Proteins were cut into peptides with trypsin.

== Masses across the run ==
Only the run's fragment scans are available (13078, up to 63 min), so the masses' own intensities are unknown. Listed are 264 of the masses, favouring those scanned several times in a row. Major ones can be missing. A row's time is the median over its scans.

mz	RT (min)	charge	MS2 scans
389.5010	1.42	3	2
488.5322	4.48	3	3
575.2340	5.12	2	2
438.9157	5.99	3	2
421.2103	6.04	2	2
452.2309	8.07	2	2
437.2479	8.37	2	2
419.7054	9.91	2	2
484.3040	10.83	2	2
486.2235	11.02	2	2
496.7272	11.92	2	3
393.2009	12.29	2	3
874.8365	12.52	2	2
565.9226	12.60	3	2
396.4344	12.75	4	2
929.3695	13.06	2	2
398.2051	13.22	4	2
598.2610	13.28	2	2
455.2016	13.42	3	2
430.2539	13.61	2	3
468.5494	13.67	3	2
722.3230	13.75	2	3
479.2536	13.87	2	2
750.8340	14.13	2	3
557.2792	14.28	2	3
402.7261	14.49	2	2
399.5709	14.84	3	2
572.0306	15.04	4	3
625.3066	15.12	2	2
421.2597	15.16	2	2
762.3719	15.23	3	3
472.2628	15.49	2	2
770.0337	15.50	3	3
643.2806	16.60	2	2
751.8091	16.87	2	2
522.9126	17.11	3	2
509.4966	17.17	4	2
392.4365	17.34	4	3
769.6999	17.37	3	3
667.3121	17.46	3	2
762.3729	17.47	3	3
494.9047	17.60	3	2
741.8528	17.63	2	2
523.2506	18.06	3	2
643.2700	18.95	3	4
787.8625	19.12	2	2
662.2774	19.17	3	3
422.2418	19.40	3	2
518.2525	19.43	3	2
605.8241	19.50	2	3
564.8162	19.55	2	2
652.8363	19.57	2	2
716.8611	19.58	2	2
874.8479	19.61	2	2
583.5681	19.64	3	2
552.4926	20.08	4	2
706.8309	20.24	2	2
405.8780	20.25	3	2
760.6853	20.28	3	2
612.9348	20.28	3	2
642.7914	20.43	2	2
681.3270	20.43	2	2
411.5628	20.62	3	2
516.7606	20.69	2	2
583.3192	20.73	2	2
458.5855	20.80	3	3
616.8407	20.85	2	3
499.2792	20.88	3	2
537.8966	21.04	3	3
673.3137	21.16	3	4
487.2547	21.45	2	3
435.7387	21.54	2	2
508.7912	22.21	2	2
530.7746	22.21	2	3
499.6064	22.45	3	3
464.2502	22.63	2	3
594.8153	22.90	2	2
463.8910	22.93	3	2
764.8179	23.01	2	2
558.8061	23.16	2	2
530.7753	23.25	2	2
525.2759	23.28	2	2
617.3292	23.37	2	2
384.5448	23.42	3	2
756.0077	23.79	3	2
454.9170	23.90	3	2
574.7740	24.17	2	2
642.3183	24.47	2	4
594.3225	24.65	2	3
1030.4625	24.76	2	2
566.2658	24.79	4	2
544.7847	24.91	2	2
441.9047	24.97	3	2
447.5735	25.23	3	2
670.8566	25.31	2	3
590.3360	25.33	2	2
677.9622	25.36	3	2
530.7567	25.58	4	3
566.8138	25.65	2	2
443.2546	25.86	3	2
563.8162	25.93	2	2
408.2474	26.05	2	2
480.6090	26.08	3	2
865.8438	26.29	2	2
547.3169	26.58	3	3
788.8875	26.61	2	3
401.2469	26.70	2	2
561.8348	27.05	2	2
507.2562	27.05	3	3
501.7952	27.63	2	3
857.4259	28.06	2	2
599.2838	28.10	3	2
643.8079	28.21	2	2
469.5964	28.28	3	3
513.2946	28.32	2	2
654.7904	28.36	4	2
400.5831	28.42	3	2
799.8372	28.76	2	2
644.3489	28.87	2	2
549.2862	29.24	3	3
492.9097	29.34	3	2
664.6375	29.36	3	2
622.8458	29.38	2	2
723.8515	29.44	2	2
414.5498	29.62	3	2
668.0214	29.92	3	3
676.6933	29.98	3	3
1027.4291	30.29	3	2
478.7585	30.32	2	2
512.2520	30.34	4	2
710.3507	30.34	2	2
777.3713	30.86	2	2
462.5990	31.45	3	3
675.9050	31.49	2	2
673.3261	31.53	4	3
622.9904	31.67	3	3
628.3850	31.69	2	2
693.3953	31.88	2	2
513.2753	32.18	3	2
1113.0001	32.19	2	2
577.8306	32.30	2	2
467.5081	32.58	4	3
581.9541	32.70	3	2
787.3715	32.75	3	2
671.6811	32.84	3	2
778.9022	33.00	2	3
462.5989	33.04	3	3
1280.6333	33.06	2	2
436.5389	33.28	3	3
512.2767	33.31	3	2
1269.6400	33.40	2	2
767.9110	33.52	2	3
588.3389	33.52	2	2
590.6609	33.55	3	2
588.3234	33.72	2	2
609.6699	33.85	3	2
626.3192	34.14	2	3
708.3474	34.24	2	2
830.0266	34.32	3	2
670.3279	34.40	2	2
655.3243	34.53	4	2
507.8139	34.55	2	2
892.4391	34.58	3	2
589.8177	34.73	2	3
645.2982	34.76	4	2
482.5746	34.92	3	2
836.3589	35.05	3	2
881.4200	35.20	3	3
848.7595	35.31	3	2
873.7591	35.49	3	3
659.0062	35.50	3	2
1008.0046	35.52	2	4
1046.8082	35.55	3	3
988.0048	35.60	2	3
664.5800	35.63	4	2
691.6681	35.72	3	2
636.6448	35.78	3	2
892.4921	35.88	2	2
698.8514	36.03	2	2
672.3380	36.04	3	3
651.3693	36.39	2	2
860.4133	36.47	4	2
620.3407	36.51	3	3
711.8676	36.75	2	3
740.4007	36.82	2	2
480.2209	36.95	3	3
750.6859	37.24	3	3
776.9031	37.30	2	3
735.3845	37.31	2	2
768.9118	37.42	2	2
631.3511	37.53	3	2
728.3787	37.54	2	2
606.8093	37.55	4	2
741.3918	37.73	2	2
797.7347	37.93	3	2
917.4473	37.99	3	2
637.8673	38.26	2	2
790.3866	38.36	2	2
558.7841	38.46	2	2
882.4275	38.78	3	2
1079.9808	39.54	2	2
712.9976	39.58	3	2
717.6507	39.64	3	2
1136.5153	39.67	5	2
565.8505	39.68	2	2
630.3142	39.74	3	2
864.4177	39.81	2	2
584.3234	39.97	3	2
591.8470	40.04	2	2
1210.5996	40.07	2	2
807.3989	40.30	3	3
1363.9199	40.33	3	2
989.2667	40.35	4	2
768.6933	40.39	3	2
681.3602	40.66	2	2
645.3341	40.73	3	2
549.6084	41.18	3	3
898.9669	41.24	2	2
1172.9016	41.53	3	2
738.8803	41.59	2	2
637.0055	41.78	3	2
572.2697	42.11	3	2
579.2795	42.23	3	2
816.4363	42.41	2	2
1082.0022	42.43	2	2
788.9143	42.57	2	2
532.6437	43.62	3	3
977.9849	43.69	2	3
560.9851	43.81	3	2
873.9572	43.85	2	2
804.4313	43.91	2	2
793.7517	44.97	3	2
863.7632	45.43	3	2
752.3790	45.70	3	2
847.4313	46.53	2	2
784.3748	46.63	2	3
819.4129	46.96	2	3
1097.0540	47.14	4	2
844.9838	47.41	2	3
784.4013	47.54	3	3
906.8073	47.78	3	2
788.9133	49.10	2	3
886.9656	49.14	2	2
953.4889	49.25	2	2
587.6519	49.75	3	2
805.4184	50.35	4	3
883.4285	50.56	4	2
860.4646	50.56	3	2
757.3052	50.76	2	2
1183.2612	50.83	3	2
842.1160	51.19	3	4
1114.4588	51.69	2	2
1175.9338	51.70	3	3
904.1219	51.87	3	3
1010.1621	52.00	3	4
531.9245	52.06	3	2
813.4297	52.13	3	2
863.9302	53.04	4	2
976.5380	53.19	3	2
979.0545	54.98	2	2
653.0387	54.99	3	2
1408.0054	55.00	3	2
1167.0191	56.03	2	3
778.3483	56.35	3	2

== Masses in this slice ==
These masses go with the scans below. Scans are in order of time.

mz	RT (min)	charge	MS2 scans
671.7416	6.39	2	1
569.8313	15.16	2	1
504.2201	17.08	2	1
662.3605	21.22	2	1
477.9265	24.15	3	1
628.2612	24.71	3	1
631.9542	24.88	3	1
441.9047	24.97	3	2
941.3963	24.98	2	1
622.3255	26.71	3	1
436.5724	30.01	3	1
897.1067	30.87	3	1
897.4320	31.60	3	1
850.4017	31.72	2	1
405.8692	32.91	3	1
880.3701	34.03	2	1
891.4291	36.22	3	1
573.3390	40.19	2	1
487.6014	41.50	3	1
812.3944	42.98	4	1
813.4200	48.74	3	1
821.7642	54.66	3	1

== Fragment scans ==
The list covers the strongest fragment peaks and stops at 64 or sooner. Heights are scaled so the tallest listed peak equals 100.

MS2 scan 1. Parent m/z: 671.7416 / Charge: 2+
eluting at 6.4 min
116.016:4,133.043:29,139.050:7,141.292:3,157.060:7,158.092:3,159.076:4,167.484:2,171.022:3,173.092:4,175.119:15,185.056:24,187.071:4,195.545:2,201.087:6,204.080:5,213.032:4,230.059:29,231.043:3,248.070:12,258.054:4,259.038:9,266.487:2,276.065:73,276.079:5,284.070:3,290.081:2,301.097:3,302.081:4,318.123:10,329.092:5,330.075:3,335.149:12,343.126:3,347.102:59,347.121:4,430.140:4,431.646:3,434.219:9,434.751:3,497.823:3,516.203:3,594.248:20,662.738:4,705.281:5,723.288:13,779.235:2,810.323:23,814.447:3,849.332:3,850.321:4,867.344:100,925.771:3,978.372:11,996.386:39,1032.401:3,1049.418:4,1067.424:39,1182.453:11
Top candidate: C[+57.0215]DAEGSEC[+57.0215]VC[+57.0215]R
Posterior probability: 0.99
Labelled peaks: 133.043: a1; 158.092: y1-NH3; 159.076: int DA-CO; 173.092: int AE-CO; 175.119: y1; 187.071: int DA; 201.087: int AE; 248.070: a2; 258.054: b2-H2O; 276.065: b2; 290.081: int EC[+57.0215]; 318.123: y2-NH3; 329.092: b3-H2O; 335.149: y2; 347.102: b3; 434.219: y3; 594.248: y4; 662.738: precursor-H2O^2; 705.281: y5-H2O; 723.288: y5; 810.323: y6; 849.332: y7-H2O; 850.321: y7-NH3; 867.344: y7; 978.372: y8-H2O; 996.386: y8; 1049.418: y9-H2O; 1067.424: y9; 1182.453: y10

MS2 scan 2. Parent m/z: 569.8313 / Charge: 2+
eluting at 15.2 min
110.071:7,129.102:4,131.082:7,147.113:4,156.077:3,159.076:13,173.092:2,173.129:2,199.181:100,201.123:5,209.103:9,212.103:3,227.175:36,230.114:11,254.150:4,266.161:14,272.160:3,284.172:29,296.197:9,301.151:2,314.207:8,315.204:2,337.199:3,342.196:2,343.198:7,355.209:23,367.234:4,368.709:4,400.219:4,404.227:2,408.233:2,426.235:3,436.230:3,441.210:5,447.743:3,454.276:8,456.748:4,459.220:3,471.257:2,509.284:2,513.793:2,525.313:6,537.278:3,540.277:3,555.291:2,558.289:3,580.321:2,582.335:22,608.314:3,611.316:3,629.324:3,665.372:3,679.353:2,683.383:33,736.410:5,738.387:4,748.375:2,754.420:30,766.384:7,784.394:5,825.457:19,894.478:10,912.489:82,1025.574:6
Top candidate: LLSAATGAVAHK
Posterior probability: 0.99
Labelled peaks: 110.071: imm H; 129.102: y1-H2O; 131.082: int SA-CO; 147.113: y1; 159.076: int SA; 173.092: int AT; 173.129: int LS-CO; 199.181: a2; 201.123: int LS; 209.103: int AH; 212.103: int SAA-H2O; 227.175: b2; 230.114: int SAA; 254.150: int LSA-H2O; 266.161: y2-H2O; 272.160: int LSA; 284.172: y2; 296.197: b3-H2O; 301.151: int AATG; 314.207: b3; 337.199: y3-H2O; 342.196: y7^2; 343.198: int LSAA; 355.209: y3; 367.234: b4-H2O; 368.709: y8-H2O^2; 404.227: y9-H2O^2; 447.743: y10-H2O^2; 454.276: y4; 456.748: y10^2; 525.313: y5; 582.335: y6; 665.372: y7-H2O; 683.383: y7; 736.410: y8-H2O; 754.420: y8; 825.457: y9; 894.478: y10-H2O; 912.489: y10; 1025.574: y11

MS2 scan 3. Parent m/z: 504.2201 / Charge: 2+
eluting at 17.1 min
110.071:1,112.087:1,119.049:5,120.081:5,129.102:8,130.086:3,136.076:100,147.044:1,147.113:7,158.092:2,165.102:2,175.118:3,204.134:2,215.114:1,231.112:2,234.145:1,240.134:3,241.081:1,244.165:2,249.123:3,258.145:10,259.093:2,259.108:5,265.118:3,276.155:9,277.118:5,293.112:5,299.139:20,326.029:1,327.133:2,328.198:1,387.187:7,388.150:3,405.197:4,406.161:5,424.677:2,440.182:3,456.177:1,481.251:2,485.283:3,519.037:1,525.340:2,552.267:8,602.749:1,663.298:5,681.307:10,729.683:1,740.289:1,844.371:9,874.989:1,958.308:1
Top candidate: YYEFEEK
Posterior probability: 0.99
Labelled peaks: 120.081: imm F; 129.102: y1-H2O; 130.086: y1-NH3; 136.076: imm Y; 147.113: y1; 241.081: int EE-H2O; 249.123: int EF-CO; 258.145: y2-H2O; 259.093: int EE; 259.108: int EF-H2O; 265.118: int YE-CO; 276.155: y2; 277.118: int EF; 293.112: int YE; 299.139: a2; 327.133: b2; 387.187: y3-H2O; 388.150: int EFE-H2O; 405.197: y3; 406.161: int EFE; 440.182: int YEF; 456.177: b3; 552.267: y4; 663.298: y5-H2O; 681.307: y5; 844.371: y6

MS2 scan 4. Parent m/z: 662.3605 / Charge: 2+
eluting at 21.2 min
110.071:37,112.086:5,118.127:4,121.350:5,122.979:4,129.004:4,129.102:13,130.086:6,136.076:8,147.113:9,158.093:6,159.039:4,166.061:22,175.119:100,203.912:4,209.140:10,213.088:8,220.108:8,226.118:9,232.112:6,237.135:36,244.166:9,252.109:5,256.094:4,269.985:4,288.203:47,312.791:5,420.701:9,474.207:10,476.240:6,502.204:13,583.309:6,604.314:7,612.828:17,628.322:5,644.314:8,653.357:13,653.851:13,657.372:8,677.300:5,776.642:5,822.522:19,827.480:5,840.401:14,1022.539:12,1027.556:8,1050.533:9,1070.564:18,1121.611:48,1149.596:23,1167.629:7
Top candidate: VHNEGLPAPIVR with a sodium ion in place of a proton (+21.982 Da); the site is not settled
Posterior probability: 0.90
Labelled peaks: 110.071: imm H; 112.086: imm R-NH3; 158.093: y1-NH3; 175.119: y1; 209.140: a2; 237.135: b2; 252.109: int HN; 420.701: b8^2; 474.207: a4; 502.204: b4; 604.314: y11-NH3^2; 612.828: y11^2; 653.357: precursor-H2O^2; 653.851: precursor-NH3^2; 822.522: y8; 840.401: b8; 1022.539: a10; 1050.533: b10; 1070.564: y10-NH3; 1121.611: a11; 1149.596: b11

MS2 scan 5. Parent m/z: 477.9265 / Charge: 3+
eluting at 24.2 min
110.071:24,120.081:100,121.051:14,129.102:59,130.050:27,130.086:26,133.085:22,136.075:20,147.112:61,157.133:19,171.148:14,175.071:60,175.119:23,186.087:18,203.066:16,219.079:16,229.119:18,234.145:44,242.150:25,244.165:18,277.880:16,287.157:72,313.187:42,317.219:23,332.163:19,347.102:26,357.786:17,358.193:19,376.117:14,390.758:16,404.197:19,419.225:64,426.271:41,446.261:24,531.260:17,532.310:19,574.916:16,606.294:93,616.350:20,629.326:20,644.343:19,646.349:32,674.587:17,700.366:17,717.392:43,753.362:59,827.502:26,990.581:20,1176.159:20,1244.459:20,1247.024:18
Top candidate: IQALM[+15.9949]AAANIGQSK
Posterior probability: 0.99
Labelled peaks: 129.102: y1-H2O; 130.086: y1-NH3; 147.112: y1; 234.145: y2; 242.150: b2; 313.187: b3; 332.163: int ALM[+15.9949]; 419.225: y4; 426.271: b4; 532.310: y5; 616.350: a6; 629.326: y6-NH3; 644.343: b6; 646.349: y6; 700.366: y7-NH3; 717.392: y7

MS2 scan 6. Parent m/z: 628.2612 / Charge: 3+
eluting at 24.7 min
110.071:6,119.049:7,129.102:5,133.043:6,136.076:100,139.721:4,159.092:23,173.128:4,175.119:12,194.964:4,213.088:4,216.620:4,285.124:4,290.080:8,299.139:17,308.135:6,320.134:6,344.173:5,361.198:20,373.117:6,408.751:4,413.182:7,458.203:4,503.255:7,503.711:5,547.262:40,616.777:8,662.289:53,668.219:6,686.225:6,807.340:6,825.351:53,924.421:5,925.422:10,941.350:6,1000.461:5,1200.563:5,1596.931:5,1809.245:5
Top candidate: YYGGQC[+57.0215]ETVYN[+0.9840]GEWR
Posterior probability: 0.90
Labelled peaks: 133.043: imm C(cam); 136.076: imm Y; 159.092: imm W; 175.119: y1; 290.080: int C[+57.0215]E; 299.139: a2; 344.173: y2-NH3; 361.198: y2; 413.182: y6^2; 547.262: y4; 662.289: y5; 807.340: y6-H2O; 825.351: y6; 924.421: y7; 941.350: b8-H2O

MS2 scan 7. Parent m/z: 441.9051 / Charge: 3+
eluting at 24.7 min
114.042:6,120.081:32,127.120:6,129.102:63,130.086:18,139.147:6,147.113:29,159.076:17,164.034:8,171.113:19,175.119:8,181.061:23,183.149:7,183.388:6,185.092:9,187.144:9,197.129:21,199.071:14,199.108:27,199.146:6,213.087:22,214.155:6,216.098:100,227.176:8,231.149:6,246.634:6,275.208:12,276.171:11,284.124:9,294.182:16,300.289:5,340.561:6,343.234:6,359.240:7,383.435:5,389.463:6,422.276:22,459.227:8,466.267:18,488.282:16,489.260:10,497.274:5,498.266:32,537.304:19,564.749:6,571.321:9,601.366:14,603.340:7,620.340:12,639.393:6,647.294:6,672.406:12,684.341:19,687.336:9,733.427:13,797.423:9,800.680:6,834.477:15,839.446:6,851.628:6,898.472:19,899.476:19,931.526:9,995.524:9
Top candidate: SQLPTIM[+15.9949]DFKK
Posterior probability: 0.99
Labelled peaks: 120.081: imm F; 129.102: y1-H2O; 130.086: y1-NH3; 147.113: y1; 199.071: b2-NH3; 216.098: b2; 275.208: y2; 422.276: y3; 459.227: int PTIM[+15.9949]; 466.267: y8-CH4SO^2; 489.260: y8-H2O^2; 498.266: y8^2; 537.304: y4; 620.340: y5-CH4SO; 684.341: y5; 733.427: y6-CH4SO; 797.423: y6; 834.477: y7-CH4SO; 898.472: y7; 899.476: y7 iso1; 931.526: y8-CH4SO; 995.524: y8

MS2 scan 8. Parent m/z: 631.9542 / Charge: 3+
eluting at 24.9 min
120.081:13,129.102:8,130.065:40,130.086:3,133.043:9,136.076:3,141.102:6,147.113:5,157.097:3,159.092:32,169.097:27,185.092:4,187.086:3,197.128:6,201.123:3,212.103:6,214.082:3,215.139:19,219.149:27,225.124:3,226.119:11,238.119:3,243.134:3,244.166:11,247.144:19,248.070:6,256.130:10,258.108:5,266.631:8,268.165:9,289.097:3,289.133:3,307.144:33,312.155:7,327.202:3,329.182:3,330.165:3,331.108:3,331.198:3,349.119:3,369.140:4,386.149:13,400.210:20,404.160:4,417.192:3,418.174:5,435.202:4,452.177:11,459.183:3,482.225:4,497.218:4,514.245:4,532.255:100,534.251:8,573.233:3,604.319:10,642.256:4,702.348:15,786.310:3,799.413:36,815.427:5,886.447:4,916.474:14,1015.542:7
Top candidate: ELSC[+57.0215]TSSGWSPAVPQC[+57.0215]K
Posterior probability: 0.99
Labelled peaks: 129.102: y1-H2O; 130.086: y1-NH3; 133.043: imm C(cam); 141.102: int PA-CO; 147.113: y1; 157.097: int SP-CO; 159.092: imm W; 169.097: int PA; 185.092: int SP; 197.128: int VP; 201.123: int LS; 215.139: a2; 225.124: b2-H2O; 226.119: int PQ; 238.119: int SPA-H2O; 243.134: b2; 248.070: int SC[+57.0215]; 256.130: int SPA; 266.631: y4^2; 268.165: int PAV; 289.097: int QC[+57.0215]; 289.133: y2-H2O; 307.144: y2; 312.155: b3-H2O; 330.165: b3; 331.108: int SC[+57.0215]T-H2O; 349.119: int SC[+57.0215]T; 386.149: int PQC[+57.0215]; 400.210: y7^2; 417.192: y3-H2O; 418.174: y3-NH3; 435.202: y3; 514.245: y4-H2O; 532.255: y4; 573.233: b5-H2O; 799.413: y7; 886.447: y8

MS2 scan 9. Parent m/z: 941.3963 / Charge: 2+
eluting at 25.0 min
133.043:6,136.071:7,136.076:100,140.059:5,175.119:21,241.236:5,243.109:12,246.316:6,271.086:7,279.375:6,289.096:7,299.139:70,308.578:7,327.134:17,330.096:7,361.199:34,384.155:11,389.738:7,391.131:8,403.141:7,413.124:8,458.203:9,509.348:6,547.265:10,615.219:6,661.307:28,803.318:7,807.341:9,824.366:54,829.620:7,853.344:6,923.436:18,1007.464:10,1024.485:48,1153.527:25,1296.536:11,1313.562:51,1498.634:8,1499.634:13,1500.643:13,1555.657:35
Relative to scan 6, this peptide measures about 0.98 Da lighter. Shared peaks include that scan's y1, y2 and y4. Moved by the same mass: that scan's y5 to 661.307, y6 to 824.366, y7 to 923.436.
Top candidate: YYGGQC[+57.0215]ETVYNGEWR
Posterior probability: 0.99
Labelled peaks: 133.043: imm C(cam); 136.076: imm Y; 175.119: y1; 243.109: int GGQ; 289.096: int QC[+57.0215]; 299.139: a2; 327.134: b2; 361.199: y2; 384.155: b3; 391.131: int C[+57.0215]ET; 403.141: int GGQC[+57.0215]; 547.265: y4; 661.307: y5; 807.341: y6-NH3; 824.366: y6; 923.436: y7; 1007.464: y8-NH3; 1024.485: y8; 1153.527: y9; 1296.536: y10-NH3; 1313.562: y10; 1498.634: y12; 1499.634: y12 iso1; 1500.643: y12 iso2; 1555.657: y13

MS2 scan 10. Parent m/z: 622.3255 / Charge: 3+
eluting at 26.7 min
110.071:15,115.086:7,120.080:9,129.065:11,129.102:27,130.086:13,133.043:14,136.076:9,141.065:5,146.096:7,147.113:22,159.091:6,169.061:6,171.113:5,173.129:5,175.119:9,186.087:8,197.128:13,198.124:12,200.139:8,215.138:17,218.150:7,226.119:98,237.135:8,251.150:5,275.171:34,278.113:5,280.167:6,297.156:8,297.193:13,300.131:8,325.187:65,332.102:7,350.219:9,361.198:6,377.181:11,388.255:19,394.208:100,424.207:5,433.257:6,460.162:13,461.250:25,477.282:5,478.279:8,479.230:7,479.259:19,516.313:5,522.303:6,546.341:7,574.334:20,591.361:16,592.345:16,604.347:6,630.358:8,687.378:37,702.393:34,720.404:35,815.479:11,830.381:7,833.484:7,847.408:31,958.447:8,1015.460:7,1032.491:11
Top candidate: EIVHIQIGQC[+57.0215]GNQIGAK
Posterior probability: 0.99
Labelled peaks: 110.071: imm H; 129.065: int GA; 129.102: y1-H2O; 130.086: y1-NH3; 133.043: imm C(cam); 147.113: y1; 171.113: int IG; 186.087: int GQ; 200.139: y2-H2O; 215.138: a2; 218.150: y2; 237.135: int VH; 251.150: int HI; 275.171: y3; 300.131: int GNQ; 332.102: int C[+57.0215]GN; 350.219: int IVH; 388.255: y4; 424.207: y8^2; 460.162: int QC[+57.0215]GN; 461.250: b4-H2O; 478.279: int VHIQ; 479.259: b4; 516.313: y5; 574.334: b5-H2O; 592.345: b5; 630.358: y6; 687.378: y7; 702.393: b6-H2O; 720.404: b6; 815.479: b7-H2O; 830.381: y8-NH3; 833.484: b7; 847.408: y8; 958.447: y9-NH3; 1015.460: y10-NH3; 1032.491: y10

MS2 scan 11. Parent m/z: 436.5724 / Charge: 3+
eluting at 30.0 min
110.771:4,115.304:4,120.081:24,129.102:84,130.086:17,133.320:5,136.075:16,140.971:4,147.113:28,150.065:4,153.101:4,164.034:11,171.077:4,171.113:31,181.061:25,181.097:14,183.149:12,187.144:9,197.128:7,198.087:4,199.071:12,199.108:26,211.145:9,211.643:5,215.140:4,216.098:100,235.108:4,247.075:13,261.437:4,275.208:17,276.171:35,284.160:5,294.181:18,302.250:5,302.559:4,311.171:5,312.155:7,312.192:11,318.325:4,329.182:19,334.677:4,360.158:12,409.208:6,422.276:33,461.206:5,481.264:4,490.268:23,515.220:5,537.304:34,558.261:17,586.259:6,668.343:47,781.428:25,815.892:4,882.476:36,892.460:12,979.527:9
Compared with scan 7, the neutral mass is about 16.00 Da lighter. Shared peaks include scan 7's b2, y1, y2, y3 and y4. Shifted by that mass, divided by the ion's charge: scan 7's y5 to 668.343, y6 to 781.428, y7 to 882.476, y8 to 979.527, y8^2 to 490.268.
Top candidate: SQLPTIMDFKK
Posterior probability: 0.99
Labelled peaks: 120.081: imm F; 129.102: y1-H2O; 130.086: y1-NH3; 147.113: y1; 171.113: int PT-CO; 181.097: int PT-H2O; 183.149: int LP-CO; 187.144: int TI-CO; 197.128: int TI-H2O; 198.087: b2-H2O; 199.071: b2-NH3; 199.108: int PT; 211.145: int LP; 211.643: y3^2; 215.140: int TI; 216.098: b2; 247.075: int MD; 275.208: y2; 276.171: int FK; 294.181: int LPT-H2O; 311.171: b3-H2O; 312.155: b3-NH3; 312.192: int LPT; 329.182: b3; 334.677: y5^2; 360.158: int IMD; 409.208: b4-NH3; 422.276: y3; 461.206: int TIMD; 481.264: y8-H2O^2; 490.268: y8^2; 537.304: y4; 558.261: int PTIMD; 668.343: y5; 781.428: y6; 882.476: y7; 979.527: y8

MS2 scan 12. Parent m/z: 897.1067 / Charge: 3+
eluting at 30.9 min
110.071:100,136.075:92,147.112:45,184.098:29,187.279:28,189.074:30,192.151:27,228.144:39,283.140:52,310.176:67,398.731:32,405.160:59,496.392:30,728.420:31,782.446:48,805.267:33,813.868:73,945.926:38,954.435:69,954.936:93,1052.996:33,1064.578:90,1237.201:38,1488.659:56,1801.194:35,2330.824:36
Top candidate: C[+57.0215]PFPSRPDNGFVNHPANPVLYYK
Posterior probability: 0.90
Labelled peaks: 110.071: imm H; 136.075: imm Y; 147.112: y1; 283.140: int PAN; 310.176: y2; 405.160: b3; 782.446: y6; 945.926: b17-NH3^2; 954.435: b17^2; 954.936: b17^2 iso1; 1064.578: y9; 1488.659: b13

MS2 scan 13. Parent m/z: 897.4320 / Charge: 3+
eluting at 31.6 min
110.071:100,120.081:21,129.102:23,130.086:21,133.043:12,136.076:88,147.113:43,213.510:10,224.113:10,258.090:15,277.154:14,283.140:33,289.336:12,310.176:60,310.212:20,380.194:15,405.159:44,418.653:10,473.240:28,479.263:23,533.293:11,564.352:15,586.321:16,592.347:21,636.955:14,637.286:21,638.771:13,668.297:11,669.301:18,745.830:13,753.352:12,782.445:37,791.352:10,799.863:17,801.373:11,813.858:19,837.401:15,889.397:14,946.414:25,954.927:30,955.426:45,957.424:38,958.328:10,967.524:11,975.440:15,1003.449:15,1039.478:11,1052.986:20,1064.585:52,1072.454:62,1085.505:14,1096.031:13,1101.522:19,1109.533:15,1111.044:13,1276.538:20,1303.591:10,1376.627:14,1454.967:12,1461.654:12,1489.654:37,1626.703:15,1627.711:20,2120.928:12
Against scan 12, the neutral mass is about 0.98 Da heavier. Shared peaks include scan 12's b3, y1, y2, y6 and y9. Moved by the same mass, divided by the ion's charge: that scan's b13 to 1489.654, b17^2 to 954.927.
Top candidate: C[+57.0215]PFPSRPDN[+0.9840]GFVNHPANPVLYYK
Posterior probability: 0.99
Labelled peaks: 110.071: imm H; 120.081: imm F; 129.102: y1-H2O; 130.086: y1-NH3; 133.043: a1; 136.076: imm Y; 147.113: y1; 258.090: b2; 277.154: int LY; 283.140: int PAN; 310.176: y2; 310.212: int PVL; 380.194: int PANP; 405.159: b3; 473.240: y3; 479.263: int PANPV; 586.321: y4; 592.347: int PANPVL; 638.771: b11^2; 668.297: int PSRPDN[+0.9840]; 782.445: y6; 813.858: b14^2; 889.397: b16-NH3^2; 946.414: b17-NH3^2; 954.927: b17^2; 955.426: b17^2 iso1; 957.424: b8; 967.524: y8; 1003.449: b18^2; 1052.986: b19^2; 1064.585: y9; 1072.454: b9; 1109.533: b20^2; 1276.538: b11; 1461.654: a13; 1489.654: b13; 1626.703: b14; 1627.711: b14 iso1

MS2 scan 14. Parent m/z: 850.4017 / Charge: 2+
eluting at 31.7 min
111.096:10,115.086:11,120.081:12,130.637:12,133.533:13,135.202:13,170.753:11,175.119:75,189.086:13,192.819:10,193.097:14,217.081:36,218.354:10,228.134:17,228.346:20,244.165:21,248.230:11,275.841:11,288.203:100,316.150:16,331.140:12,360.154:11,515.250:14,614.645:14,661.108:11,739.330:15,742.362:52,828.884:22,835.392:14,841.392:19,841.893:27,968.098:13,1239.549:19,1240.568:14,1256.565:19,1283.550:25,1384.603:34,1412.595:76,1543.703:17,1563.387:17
Top candidate: not identified

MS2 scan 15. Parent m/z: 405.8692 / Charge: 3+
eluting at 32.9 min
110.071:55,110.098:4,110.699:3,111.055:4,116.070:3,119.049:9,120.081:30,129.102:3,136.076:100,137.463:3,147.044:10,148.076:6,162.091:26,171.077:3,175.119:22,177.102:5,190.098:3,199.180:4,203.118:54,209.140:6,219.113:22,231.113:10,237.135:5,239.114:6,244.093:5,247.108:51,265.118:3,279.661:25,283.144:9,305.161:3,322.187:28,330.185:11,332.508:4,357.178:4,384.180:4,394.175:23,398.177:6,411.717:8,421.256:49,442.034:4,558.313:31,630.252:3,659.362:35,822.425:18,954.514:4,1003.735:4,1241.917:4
Top candidate: [+26.0157]-YGFYTHVFR
Posterior probability: 0.85
Labelled peaks: 110.071: imm H; 120.081: imm F; 136.076: imm Y; 162.091: a1; 175.119: y1; 209.140: int HV-CO; 219.113: a2; 237.135: int HV; 239.114: int TH; 247.108: b2; 265.118: int YT; 279.661: y4^2; 305.161: y2-NH3; 322.187: y2; 330.185: y5^2; 394.175: b3; 398.177: b6^2; 411.717: y6^2; 421.256: y3; 558.313: y4; 659.362: y5; 822.425: y6

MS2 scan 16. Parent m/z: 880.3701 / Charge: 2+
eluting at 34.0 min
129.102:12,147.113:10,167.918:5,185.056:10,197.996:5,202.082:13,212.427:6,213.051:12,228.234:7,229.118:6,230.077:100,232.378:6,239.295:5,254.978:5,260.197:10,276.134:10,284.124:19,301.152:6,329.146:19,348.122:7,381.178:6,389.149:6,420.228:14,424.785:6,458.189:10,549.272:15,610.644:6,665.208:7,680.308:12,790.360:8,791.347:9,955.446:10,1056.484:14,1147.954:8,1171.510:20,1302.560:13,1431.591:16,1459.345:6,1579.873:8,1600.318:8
Top candidate: DNVEMDTFQMEC[+57.0215]LK
Posterior probability: 0.99
Labelled peaks: 129.102: y1-H2O; 147.113: y1; 202.082: a2; 213.051: b2-NH3; 229.118: int VE; 230.077: b2; 260.197: y2; 276.134: int FQ; 301.152: a3; 329.146: b3; 348.122: int MDT; 389.149: int QME; 420.228: y3; 458.189: b4; 549.272: y4; 680.308: y5; 790.360: y6-H2O; 791.347: y6-NH3; 955.446: y7; 1056.484: y8; 1171.510: y9; 1302.560: y10; 1431.591: y11

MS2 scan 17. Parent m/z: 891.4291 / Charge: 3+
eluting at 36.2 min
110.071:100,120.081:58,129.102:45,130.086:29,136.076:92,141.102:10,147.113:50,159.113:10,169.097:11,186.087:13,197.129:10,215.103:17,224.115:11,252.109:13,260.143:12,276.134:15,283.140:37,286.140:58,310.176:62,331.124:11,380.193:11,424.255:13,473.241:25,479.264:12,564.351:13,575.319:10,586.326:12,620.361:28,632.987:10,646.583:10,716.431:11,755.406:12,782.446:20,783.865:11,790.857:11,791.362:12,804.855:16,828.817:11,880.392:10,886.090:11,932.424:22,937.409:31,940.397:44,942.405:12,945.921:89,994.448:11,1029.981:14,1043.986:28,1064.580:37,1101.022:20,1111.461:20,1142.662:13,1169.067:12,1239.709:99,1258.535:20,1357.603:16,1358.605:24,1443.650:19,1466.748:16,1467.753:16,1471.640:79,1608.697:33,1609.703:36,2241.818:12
Relative to scan 12, this peptide measures about 17.03 Da lighter. Recurring here: scan 12's y1, y2, y6 and y9. Moved by the same mass, divided by the ion's charge: that scan's b13 to 1471.640, b17^2 to 945.921.
Top candidate: C[+39.9949]PFPSRPDNGFVNHPANPVLYYK
Posterior probability: 0.65
Labelled peaks: 110.071: imm H; 120.081: imm F; 129.102: y1-H2O; 130.086: y1-NH3; 136.076: imm Y; 141.102: int PA-CO; 147.113: y1; 169.097: int PA; 186.087: int AN; 197.129: int PV; 224.115: int NH-CO; 252.109: int NH; 283.140: int PAN; 310.176: y2; 380.193: int PANP; 424.255: int NPVL; 473.241: y3; 479.264: int PANPV; 586.326: y4; 782.446: y6; 804.855: b14^2; 880.392: b16-NH3^2; 937.409: b17-NH3^2; 940.397: b8; 945.921: b17^2; 994.448: b18^2; 1043.986: b19^2; 1064.580: y9; 1111.461: b10; 1258.535: b11; 1357.603: b12; 1358.605: b12 iso1; 1443.650: a13; 1471.640: b13; 1608.697: b14; 1609.703: b14 iso1

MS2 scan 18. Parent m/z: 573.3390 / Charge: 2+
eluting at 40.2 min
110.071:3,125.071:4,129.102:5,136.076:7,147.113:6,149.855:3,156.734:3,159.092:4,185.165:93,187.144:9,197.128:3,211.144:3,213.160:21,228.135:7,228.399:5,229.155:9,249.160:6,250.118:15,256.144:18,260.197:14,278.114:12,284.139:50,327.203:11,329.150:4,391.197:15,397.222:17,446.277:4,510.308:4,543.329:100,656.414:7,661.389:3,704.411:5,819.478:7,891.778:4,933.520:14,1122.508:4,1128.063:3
Top candidate: VINYIPWIK
Posterior probability: 0.99
Labelled peaks: 129.102: y1-H2O; 136.076: imm Y; 147.113: y1; 159.092: imm W; 185.165: a2; 211.144: int IP; 213.160: b2; 228.135: int IN; 250.118: int NY-CO; 256.144: int PW-CO; 260.197: y2; 278.114: int NY; 284.139: int PW; 327.203: b3; 391.197: int INY; 397.222: int IPW; 446.277: y3; 510.308: int IPWI; 543.329: y4; 656.414: y5; 819.478: y6; 933.520: y7

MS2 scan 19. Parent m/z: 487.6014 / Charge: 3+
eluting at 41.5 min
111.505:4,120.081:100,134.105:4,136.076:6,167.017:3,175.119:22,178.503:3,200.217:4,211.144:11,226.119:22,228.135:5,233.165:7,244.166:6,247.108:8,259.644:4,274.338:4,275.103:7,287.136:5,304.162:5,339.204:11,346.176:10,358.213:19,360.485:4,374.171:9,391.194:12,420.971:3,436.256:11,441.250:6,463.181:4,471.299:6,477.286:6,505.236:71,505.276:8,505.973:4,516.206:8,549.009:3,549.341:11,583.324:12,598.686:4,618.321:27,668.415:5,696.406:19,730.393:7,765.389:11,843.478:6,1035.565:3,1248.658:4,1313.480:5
Top candidate: IPQPLFFINSER
Posterior probability: 0.99
Labelled peaks: 120.081: imm F; 175.119: y1; 211.144: b2; 226.119: int PQ; 228.135: int IN; 287.136: y2-NH3; 304.162: y2; 339.204: b3; 358.213: int PLF; 374.171: y3-NH3; 391.194: y3; 436.256: b4; 505.236: y4; 549.341: b5; 583.324: int PQPLF; 618.321: y5; 668.415: a6; 696.406: b6; 730.393: int PQPLFF; 765.389: y6; 843.478: b7

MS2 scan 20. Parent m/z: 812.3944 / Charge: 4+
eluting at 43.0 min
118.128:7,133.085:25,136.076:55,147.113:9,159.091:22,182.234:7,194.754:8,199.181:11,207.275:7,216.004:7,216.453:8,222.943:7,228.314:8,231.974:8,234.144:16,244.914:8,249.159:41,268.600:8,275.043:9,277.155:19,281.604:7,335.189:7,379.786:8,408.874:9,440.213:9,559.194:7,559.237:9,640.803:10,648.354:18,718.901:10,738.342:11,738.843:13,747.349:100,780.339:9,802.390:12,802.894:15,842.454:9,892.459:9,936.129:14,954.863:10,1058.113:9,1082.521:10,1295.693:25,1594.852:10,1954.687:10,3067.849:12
Top candidate: LYYPSQDDDHSDTLWIPNKEYFLGLSK as its M+2 isotope
Posterior probability: 0.60
Labelled peaks: 136.076: imm Y; 147.113: y1; 159.091: imm W; 234.144: y2; 249.159: a2; 277.155: b2; 440.213: b3; 648.354: y11^2; 1295.693: y11; 1594.852: y13

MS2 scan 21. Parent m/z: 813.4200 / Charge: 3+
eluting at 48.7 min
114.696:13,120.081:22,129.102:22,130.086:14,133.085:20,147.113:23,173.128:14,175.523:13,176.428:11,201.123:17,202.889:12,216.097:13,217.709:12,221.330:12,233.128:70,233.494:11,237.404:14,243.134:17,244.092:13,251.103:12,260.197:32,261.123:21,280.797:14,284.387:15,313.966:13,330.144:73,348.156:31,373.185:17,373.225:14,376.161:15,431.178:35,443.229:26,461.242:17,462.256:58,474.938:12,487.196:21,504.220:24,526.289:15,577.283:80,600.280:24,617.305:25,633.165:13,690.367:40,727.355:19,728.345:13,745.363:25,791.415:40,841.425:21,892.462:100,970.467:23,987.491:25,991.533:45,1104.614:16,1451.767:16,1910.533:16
Top candidate: QNFNLQLEPYSLVTTLN[+0.9840]SDLK
Posterior probability: 0.99
Labelled peaks: 120.081: imm F; 129.102: y1-H2O; 130.086: y1-NH3; 147.113: y1; 173.128: int SL-CO; 201.123: int SL; 233.128: int PY-CO; 243.134: int LE; 251.103: int YS; 260.197: y2; 261.123: int PY; 330.144: int PYS-H2O; 348.156: int PYS; 376.161: int NFN; 431.178: int LN[+0.9840]SD; 461.242: int PYSL; 462.256: y4; 487.196: b4-NH3; 504.220: b4; 577.283: y5; 600.280: b5-NH3; 617.305: b5; 690.367: y6; 727.355: b6-H2O; 745.363: b6; 791.415: y7; 841.425: b7-NH3; 892.462: y8; 970.467: b8-NH3; 987.491: b8; 991.533: y9; 1104.614: y10; 1451.767: y13

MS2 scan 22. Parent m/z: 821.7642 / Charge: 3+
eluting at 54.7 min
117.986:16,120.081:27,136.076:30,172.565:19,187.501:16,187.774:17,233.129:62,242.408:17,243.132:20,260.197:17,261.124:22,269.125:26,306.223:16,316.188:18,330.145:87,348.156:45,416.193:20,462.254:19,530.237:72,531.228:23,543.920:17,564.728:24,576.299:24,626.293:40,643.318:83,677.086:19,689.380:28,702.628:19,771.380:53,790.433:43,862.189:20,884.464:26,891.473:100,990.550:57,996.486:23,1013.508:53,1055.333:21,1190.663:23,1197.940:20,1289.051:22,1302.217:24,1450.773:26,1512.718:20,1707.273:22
Top candidate: [+26.0157]-QNFNLQLEPYSLVTTLNSDLK
Posterior probability: 0.90
Labelled peaks: 120.081: imm F; 136.076: imm Y; 233.129: int PY-CO; 243.132: int LE; 260.197: y2; 261.124: int PY; 269.125: b2; 316.188: int TTL; 330.145: int PYS-H2O; 348.156: int PYS; 416.193: b3; 462.254: y4; 530.237: b4; 576.299: y5; 626.293: b5-NH3; 643.318: b5; 689.380: y6; 771.380: b6; 790.433: y7; 884.464: b7; 891.473: y8; 990.550: y9; 996.486: b8-NH3; 1013.508: b8; 1190.663: y11; 1450.773: y13

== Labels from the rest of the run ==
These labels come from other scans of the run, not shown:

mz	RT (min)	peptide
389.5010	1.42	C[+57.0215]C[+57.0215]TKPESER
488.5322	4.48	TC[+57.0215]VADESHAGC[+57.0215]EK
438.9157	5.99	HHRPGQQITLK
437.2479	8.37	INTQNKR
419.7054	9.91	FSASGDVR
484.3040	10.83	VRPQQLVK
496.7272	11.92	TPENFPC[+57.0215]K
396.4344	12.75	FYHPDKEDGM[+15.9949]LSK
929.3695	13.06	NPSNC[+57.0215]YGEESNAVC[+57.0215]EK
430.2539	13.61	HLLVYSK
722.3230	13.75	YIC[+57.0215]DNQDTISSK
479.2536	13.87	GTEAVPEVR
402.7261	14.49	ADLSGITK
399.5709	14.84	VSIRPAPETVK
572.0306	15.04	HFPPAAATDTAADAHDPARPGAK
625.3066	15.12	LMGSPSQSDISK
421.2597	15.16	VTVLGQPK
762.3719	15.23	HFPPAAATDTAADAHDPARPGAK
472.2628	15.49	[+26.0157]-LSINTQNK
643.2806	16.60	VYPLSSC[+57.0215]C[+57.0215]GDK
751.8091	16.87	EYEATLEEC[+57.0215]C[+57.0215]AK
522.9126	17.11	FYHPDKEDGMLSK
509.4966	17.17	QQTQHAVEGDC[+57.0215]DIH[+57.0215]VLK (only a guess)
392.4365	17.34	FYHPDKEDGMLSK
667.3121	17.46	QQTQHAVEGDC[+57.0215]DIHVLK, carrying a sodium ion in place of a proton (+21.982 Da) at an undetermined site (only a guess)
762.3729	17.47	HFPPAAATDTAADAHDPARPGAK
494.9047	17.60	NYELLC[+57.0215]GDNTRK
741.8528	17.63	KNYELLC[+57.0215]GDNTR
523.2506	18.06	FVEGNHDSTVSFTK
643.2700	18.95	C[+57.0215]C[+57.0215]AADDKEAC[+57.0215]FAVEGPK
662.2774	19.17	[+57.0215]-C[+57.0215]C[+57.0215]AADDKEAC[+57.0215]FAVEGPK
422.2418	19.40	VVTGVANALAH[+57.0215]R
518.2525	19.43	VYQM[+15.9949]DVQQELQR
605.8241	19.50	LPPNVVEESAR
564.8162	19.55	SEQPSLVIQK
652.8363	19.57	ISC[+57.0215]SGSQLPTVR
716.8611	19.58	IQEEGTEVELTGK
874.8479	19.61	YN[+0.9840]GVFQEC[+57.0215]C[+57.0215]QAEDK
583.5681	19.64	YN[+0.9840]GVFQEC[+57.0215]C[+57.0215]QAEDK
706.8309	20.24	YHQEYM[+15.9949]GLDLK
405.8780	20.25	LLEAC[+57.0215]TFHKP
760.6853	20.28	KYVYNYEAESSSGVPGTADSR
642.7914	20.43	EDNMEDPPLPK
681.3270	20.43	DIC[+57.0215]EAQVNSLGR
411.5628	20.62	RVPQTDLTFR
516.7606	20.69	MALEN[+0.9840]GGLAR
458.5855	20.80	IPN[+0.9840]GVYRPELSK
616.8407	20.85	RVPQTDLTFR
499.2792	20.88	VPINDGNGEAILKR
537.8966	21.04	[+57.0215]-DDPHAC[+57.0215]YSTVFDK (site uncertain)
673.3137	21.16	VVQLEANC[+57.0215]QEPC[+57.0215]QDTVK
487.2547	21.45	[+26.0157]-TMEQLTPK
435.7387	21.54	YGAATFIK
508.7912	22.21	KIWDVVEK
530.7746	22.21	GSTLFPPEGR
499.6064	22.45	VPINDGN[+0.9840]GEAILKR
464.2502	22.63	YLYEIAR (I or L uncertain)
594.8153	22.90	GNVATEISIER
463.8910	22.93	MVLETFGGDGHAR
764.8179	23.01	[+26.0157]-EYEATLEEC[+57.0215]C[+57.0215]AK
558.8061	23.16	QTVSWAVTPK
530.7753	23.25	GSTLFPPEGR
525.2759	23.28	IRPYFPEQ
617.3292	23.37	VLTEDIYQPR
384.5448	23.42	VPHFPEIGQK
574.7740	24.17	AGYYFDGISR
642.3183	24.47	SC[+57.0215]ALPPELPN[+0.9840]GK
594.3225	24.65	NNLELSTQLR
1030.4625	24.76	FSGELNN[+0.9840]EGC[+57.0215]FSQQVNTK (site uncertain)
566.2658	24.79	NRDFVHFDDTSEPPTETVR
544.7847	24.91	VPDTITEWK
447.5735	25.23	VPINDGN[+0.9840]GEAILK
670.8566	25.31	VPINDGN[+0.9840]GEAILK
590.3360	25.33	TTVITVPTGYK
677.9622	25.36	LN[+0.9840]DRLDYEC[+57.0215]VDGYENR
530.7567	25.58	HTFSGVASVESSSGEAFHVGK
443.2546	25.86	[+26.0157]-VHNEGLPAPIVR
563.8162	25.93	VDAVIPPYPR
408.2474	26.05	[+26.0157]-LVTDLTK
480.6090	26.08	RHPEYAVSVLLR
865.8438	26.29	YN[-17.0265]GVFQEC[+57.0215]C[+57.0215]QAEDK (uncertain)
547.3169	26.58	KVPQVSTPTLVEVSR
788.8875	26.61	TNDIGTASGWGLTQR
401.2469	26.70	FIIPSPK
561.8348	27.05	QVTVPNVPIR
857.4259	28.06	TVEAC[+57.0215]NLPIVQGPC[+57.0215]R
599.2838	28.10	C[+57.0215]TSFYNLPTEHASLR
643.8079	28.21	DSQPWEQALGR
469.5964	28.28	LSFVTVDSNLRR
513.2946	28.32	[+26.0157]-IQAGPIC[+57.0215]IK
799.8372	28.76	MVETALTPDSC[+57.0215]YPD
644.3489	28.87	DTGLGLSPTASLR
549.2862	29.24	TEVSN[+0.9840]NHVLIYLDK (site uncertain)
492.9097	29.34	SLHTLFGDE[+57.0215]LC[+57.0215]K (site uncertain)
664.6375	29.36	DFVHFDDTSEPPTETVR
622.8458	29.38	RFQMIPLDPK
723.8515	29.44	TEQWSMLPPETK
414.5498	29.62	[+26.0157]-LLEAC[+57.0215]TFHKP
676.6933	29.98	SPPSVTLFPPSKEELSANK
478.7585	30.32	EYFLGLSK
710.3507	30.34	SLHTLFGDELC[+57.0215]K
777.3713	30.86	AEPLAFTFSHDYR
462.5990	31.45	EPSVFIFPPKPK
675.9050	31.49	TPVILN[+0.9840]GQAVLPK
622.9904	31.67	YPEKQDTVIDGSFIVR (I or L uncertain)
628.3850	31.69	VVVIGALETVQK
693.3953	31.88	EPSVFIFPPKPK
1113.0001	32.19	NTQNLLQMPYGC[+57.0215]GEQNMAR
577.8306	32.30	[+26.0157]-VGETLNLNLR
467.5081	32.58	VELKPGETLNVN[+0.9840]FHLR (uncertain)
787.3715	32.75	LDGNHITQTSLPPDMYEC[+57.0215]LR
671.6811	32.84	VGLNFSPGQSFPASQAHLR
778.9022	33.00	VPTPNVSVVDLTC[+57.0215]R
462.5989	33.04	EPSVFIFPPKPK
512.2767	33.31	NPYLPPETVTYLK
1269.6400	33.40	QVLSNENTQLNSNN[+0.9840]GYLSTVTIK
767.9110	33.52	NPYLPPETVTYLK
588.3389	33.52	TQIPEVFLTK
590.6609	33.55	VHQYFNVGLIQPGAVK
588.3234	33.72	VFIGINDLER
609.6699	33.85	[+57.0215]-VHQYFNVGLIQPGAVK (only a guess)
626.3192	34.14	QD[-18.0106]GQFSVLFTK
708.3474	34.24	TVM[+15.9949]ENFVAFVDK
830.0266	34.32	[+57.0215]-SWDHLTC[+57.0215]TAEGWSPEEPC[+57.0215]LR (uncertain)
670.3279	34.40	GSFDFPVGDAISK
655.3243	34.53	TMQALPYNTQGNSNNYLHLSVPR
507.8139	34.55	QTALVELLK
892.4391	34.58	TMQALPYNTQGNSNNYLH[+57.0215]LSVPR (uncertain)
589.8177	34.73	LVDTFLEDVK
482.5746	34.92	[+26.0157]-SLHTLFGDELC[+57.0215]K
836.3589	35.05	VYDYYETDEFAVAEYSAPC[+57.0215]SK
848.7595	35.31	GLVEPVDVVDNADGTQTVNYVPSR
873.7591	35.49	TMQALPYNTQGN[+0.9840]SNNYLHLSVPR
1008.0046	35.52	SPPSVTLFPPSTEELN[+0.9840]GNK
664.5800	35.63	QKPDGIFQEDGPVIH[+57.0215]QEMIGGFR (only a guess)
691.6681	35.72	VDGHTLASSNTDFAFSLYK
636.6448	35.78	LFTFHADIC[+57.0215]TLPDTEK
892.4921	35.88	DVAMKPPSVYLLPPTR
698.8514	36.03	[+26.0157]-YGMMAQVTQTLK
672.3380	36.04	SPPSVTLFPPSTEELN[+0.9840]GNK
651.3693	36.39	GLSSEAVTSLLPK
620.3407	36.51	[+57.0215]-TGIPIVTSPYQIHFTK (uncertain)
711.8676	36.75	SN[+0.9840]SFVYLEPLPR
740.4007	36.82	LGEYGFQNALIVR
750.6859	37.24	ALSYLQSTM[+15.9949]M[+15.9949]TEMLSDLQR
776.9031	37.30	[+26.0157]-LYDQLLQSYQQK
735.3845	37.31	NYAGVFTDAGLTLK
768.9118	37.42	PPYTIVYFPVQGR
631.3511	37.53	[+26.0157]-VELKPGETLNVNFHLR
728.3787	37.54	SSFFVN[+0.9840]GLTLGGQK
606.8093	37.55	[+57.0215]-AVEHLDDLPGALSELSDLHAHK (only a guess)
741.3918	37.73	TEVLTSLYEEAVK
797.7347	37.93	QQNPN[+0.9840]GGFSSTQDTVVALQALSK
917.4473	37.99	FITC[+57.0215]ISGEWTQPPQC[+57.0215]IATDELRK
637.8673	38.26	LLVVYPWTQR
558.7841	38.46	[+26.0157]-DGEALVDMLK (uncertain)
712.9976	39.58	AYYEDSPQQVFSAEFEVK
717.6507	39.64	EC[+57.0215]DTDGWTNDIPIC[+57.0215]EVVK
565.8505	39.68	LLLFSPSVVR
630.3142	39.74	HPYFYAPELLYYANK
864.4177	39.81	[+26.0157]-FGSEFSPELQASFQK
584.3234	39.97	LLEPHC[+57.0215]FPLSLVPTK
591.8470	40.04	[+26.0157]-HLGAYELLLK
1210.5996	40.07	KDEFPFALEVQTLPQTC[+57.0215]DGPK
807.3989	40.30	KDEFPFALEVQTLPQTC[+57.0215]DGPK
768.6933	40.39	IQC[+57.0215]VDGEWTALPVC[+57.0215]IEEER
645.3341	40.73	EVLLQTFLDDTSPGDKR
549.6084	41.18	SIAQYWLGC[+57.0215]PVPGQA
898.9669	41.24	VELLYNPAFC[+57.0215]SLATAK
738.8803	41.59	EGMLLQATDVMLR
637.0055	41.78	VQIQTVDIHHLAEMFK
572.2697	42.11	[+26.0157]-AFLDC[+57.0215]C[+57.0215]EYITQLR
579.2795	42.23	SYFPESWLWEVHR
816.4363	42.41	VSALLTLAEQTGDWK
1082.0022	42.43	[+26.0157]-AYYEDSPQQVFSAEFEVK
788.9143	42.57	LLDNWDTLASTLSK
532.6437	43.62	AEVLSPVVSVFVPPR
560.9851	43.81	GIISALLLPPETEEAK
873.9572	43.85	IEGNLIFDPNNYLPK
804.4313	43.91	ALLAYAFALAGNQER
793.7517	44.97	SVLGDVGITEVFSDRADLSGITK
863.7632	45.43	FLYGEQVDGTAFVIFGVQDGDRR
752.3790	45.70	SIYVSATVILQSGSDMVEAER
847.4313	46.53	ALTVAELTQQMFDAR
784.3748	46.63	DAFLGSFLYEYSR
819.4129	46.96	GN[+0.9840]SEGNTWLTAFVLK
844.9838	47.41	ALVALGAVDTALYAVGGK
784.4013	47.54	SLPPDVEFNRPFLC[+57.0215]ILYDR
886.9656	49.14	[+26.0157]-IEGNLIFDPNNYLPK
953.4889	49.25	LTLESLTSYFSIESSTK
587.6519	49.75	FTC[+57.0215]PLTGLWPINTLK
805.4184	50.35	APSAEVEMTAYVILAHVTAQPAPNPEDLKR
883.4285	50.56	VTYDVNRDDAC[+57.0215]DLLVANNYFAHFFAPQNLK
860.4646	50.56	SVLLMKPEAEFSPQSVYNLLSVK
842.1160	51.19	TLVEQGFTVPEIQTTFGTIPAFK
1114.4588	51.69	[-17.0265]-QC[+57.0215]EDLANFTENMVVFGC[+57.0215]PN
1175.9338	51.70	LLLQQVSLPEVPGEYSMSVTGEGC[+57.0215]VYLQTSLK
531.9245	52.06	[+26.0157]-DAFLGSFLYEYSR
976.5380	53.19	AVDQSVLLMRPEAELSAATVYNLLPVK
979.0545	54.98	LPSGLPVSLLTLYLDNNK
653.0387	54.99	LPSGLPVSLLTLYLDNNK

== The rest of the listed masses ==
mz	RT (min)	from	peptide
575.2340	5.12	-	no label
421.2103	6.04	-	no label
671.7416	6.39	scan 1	C[+57.0215]DAEGSEC[+57.0215]VC[+57.0215]R
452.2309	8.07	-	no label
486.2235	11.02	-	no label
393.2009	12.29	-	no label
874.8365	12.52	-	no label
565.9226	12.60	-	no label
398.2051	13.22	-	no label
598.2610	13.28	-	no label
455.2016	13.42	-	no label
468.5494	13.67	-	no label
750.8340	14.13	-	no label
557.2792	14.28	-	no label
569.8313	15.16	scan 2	LLSAATGAVAHK
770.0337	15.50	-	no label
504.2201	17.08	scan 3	YYEFEEK
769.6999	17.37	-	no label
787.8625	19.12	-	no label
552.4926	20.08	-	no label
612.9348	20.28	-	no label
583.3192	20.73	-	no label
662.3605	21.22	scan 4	VHNEGLPAPIVR + a sodium ion in place of a proton (+21.982 Da) (site open)
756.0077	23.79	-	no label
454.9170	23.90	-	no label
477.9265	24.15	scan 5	IQALM[+15.9949]AAANIGQSK
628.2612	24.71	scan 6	YYGGQC[+57.0215]ETVYN[+0.9840]GEWR
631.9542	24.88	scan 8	ELSC[+57.0215]TSSGWSPAVPQC[+57.0215]K
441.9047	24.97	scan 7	SQLPTIM[+15.9949]DFKK
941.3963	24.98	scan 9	YYGGQC[+57.0215]ETVYNGEWR
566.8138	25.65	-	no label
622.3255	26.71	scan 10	EIVHIQIGQC[+57.0215]GNQIGAK
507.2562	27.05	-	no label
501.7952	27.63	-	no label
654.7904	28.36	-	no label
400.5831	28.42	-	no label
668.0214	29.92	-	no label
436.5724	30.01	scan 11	SQLPTIMDFKK
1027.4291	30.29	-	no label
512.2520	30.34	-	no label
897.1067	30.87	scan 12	C[+57.0215]PFPSRPDNGFVNHPANPVLYYK
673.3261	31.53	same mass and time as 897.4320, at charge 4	C[+57.0215]PFPSRPDN[+0.9840]GFVNHPANPVLYYK
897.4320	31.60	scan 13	C[+57.0215]PFPSRPDN[+0.9840]GFVNHPANPVLYYK
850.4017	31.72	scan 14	no label
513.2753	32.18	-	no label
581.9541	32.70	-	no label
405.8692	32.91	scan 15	[+26.0157]-YGFYTHVFR
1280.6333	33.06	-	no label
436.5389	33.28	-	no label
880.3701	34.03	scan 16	DNVEMDTFQMEC[+57.0215]LK
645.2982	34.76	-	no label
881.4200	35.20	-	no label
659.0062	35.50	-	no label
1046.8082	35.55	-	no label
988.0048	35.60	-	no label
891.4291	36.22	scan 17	C[+39.9949]PFPSRPDNGFVNHPANPVLYYK (uncertain)
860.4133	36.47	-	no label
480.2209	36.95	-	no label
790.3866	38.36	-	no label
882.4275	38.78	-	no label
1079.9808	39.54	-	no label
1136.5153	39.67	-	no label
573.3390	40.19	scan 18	VINYIPWIK
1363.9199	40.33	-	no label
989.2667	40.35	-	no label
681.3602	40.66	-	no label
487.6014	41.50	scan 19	IPQPLFFINSER
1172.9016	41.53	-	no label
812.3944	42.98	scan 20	LYYPSQDDDHSDTLWIPNKEYFLGLSK as its M+2 isotope (uncertain)
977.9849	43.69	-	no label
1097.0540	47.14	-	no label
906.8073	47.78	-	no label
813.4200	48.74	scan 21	QNFNLQLEPYSLVTTLN[+0.9840]SDLK
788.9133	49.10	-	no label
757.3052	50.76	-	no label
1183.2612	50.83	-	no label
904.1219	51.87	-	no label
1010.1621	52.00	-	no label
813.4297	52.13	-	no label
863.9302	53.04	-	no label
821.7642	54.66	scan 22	[+26.0157]-QNFNLQLEPYSLVTTLNSDLK
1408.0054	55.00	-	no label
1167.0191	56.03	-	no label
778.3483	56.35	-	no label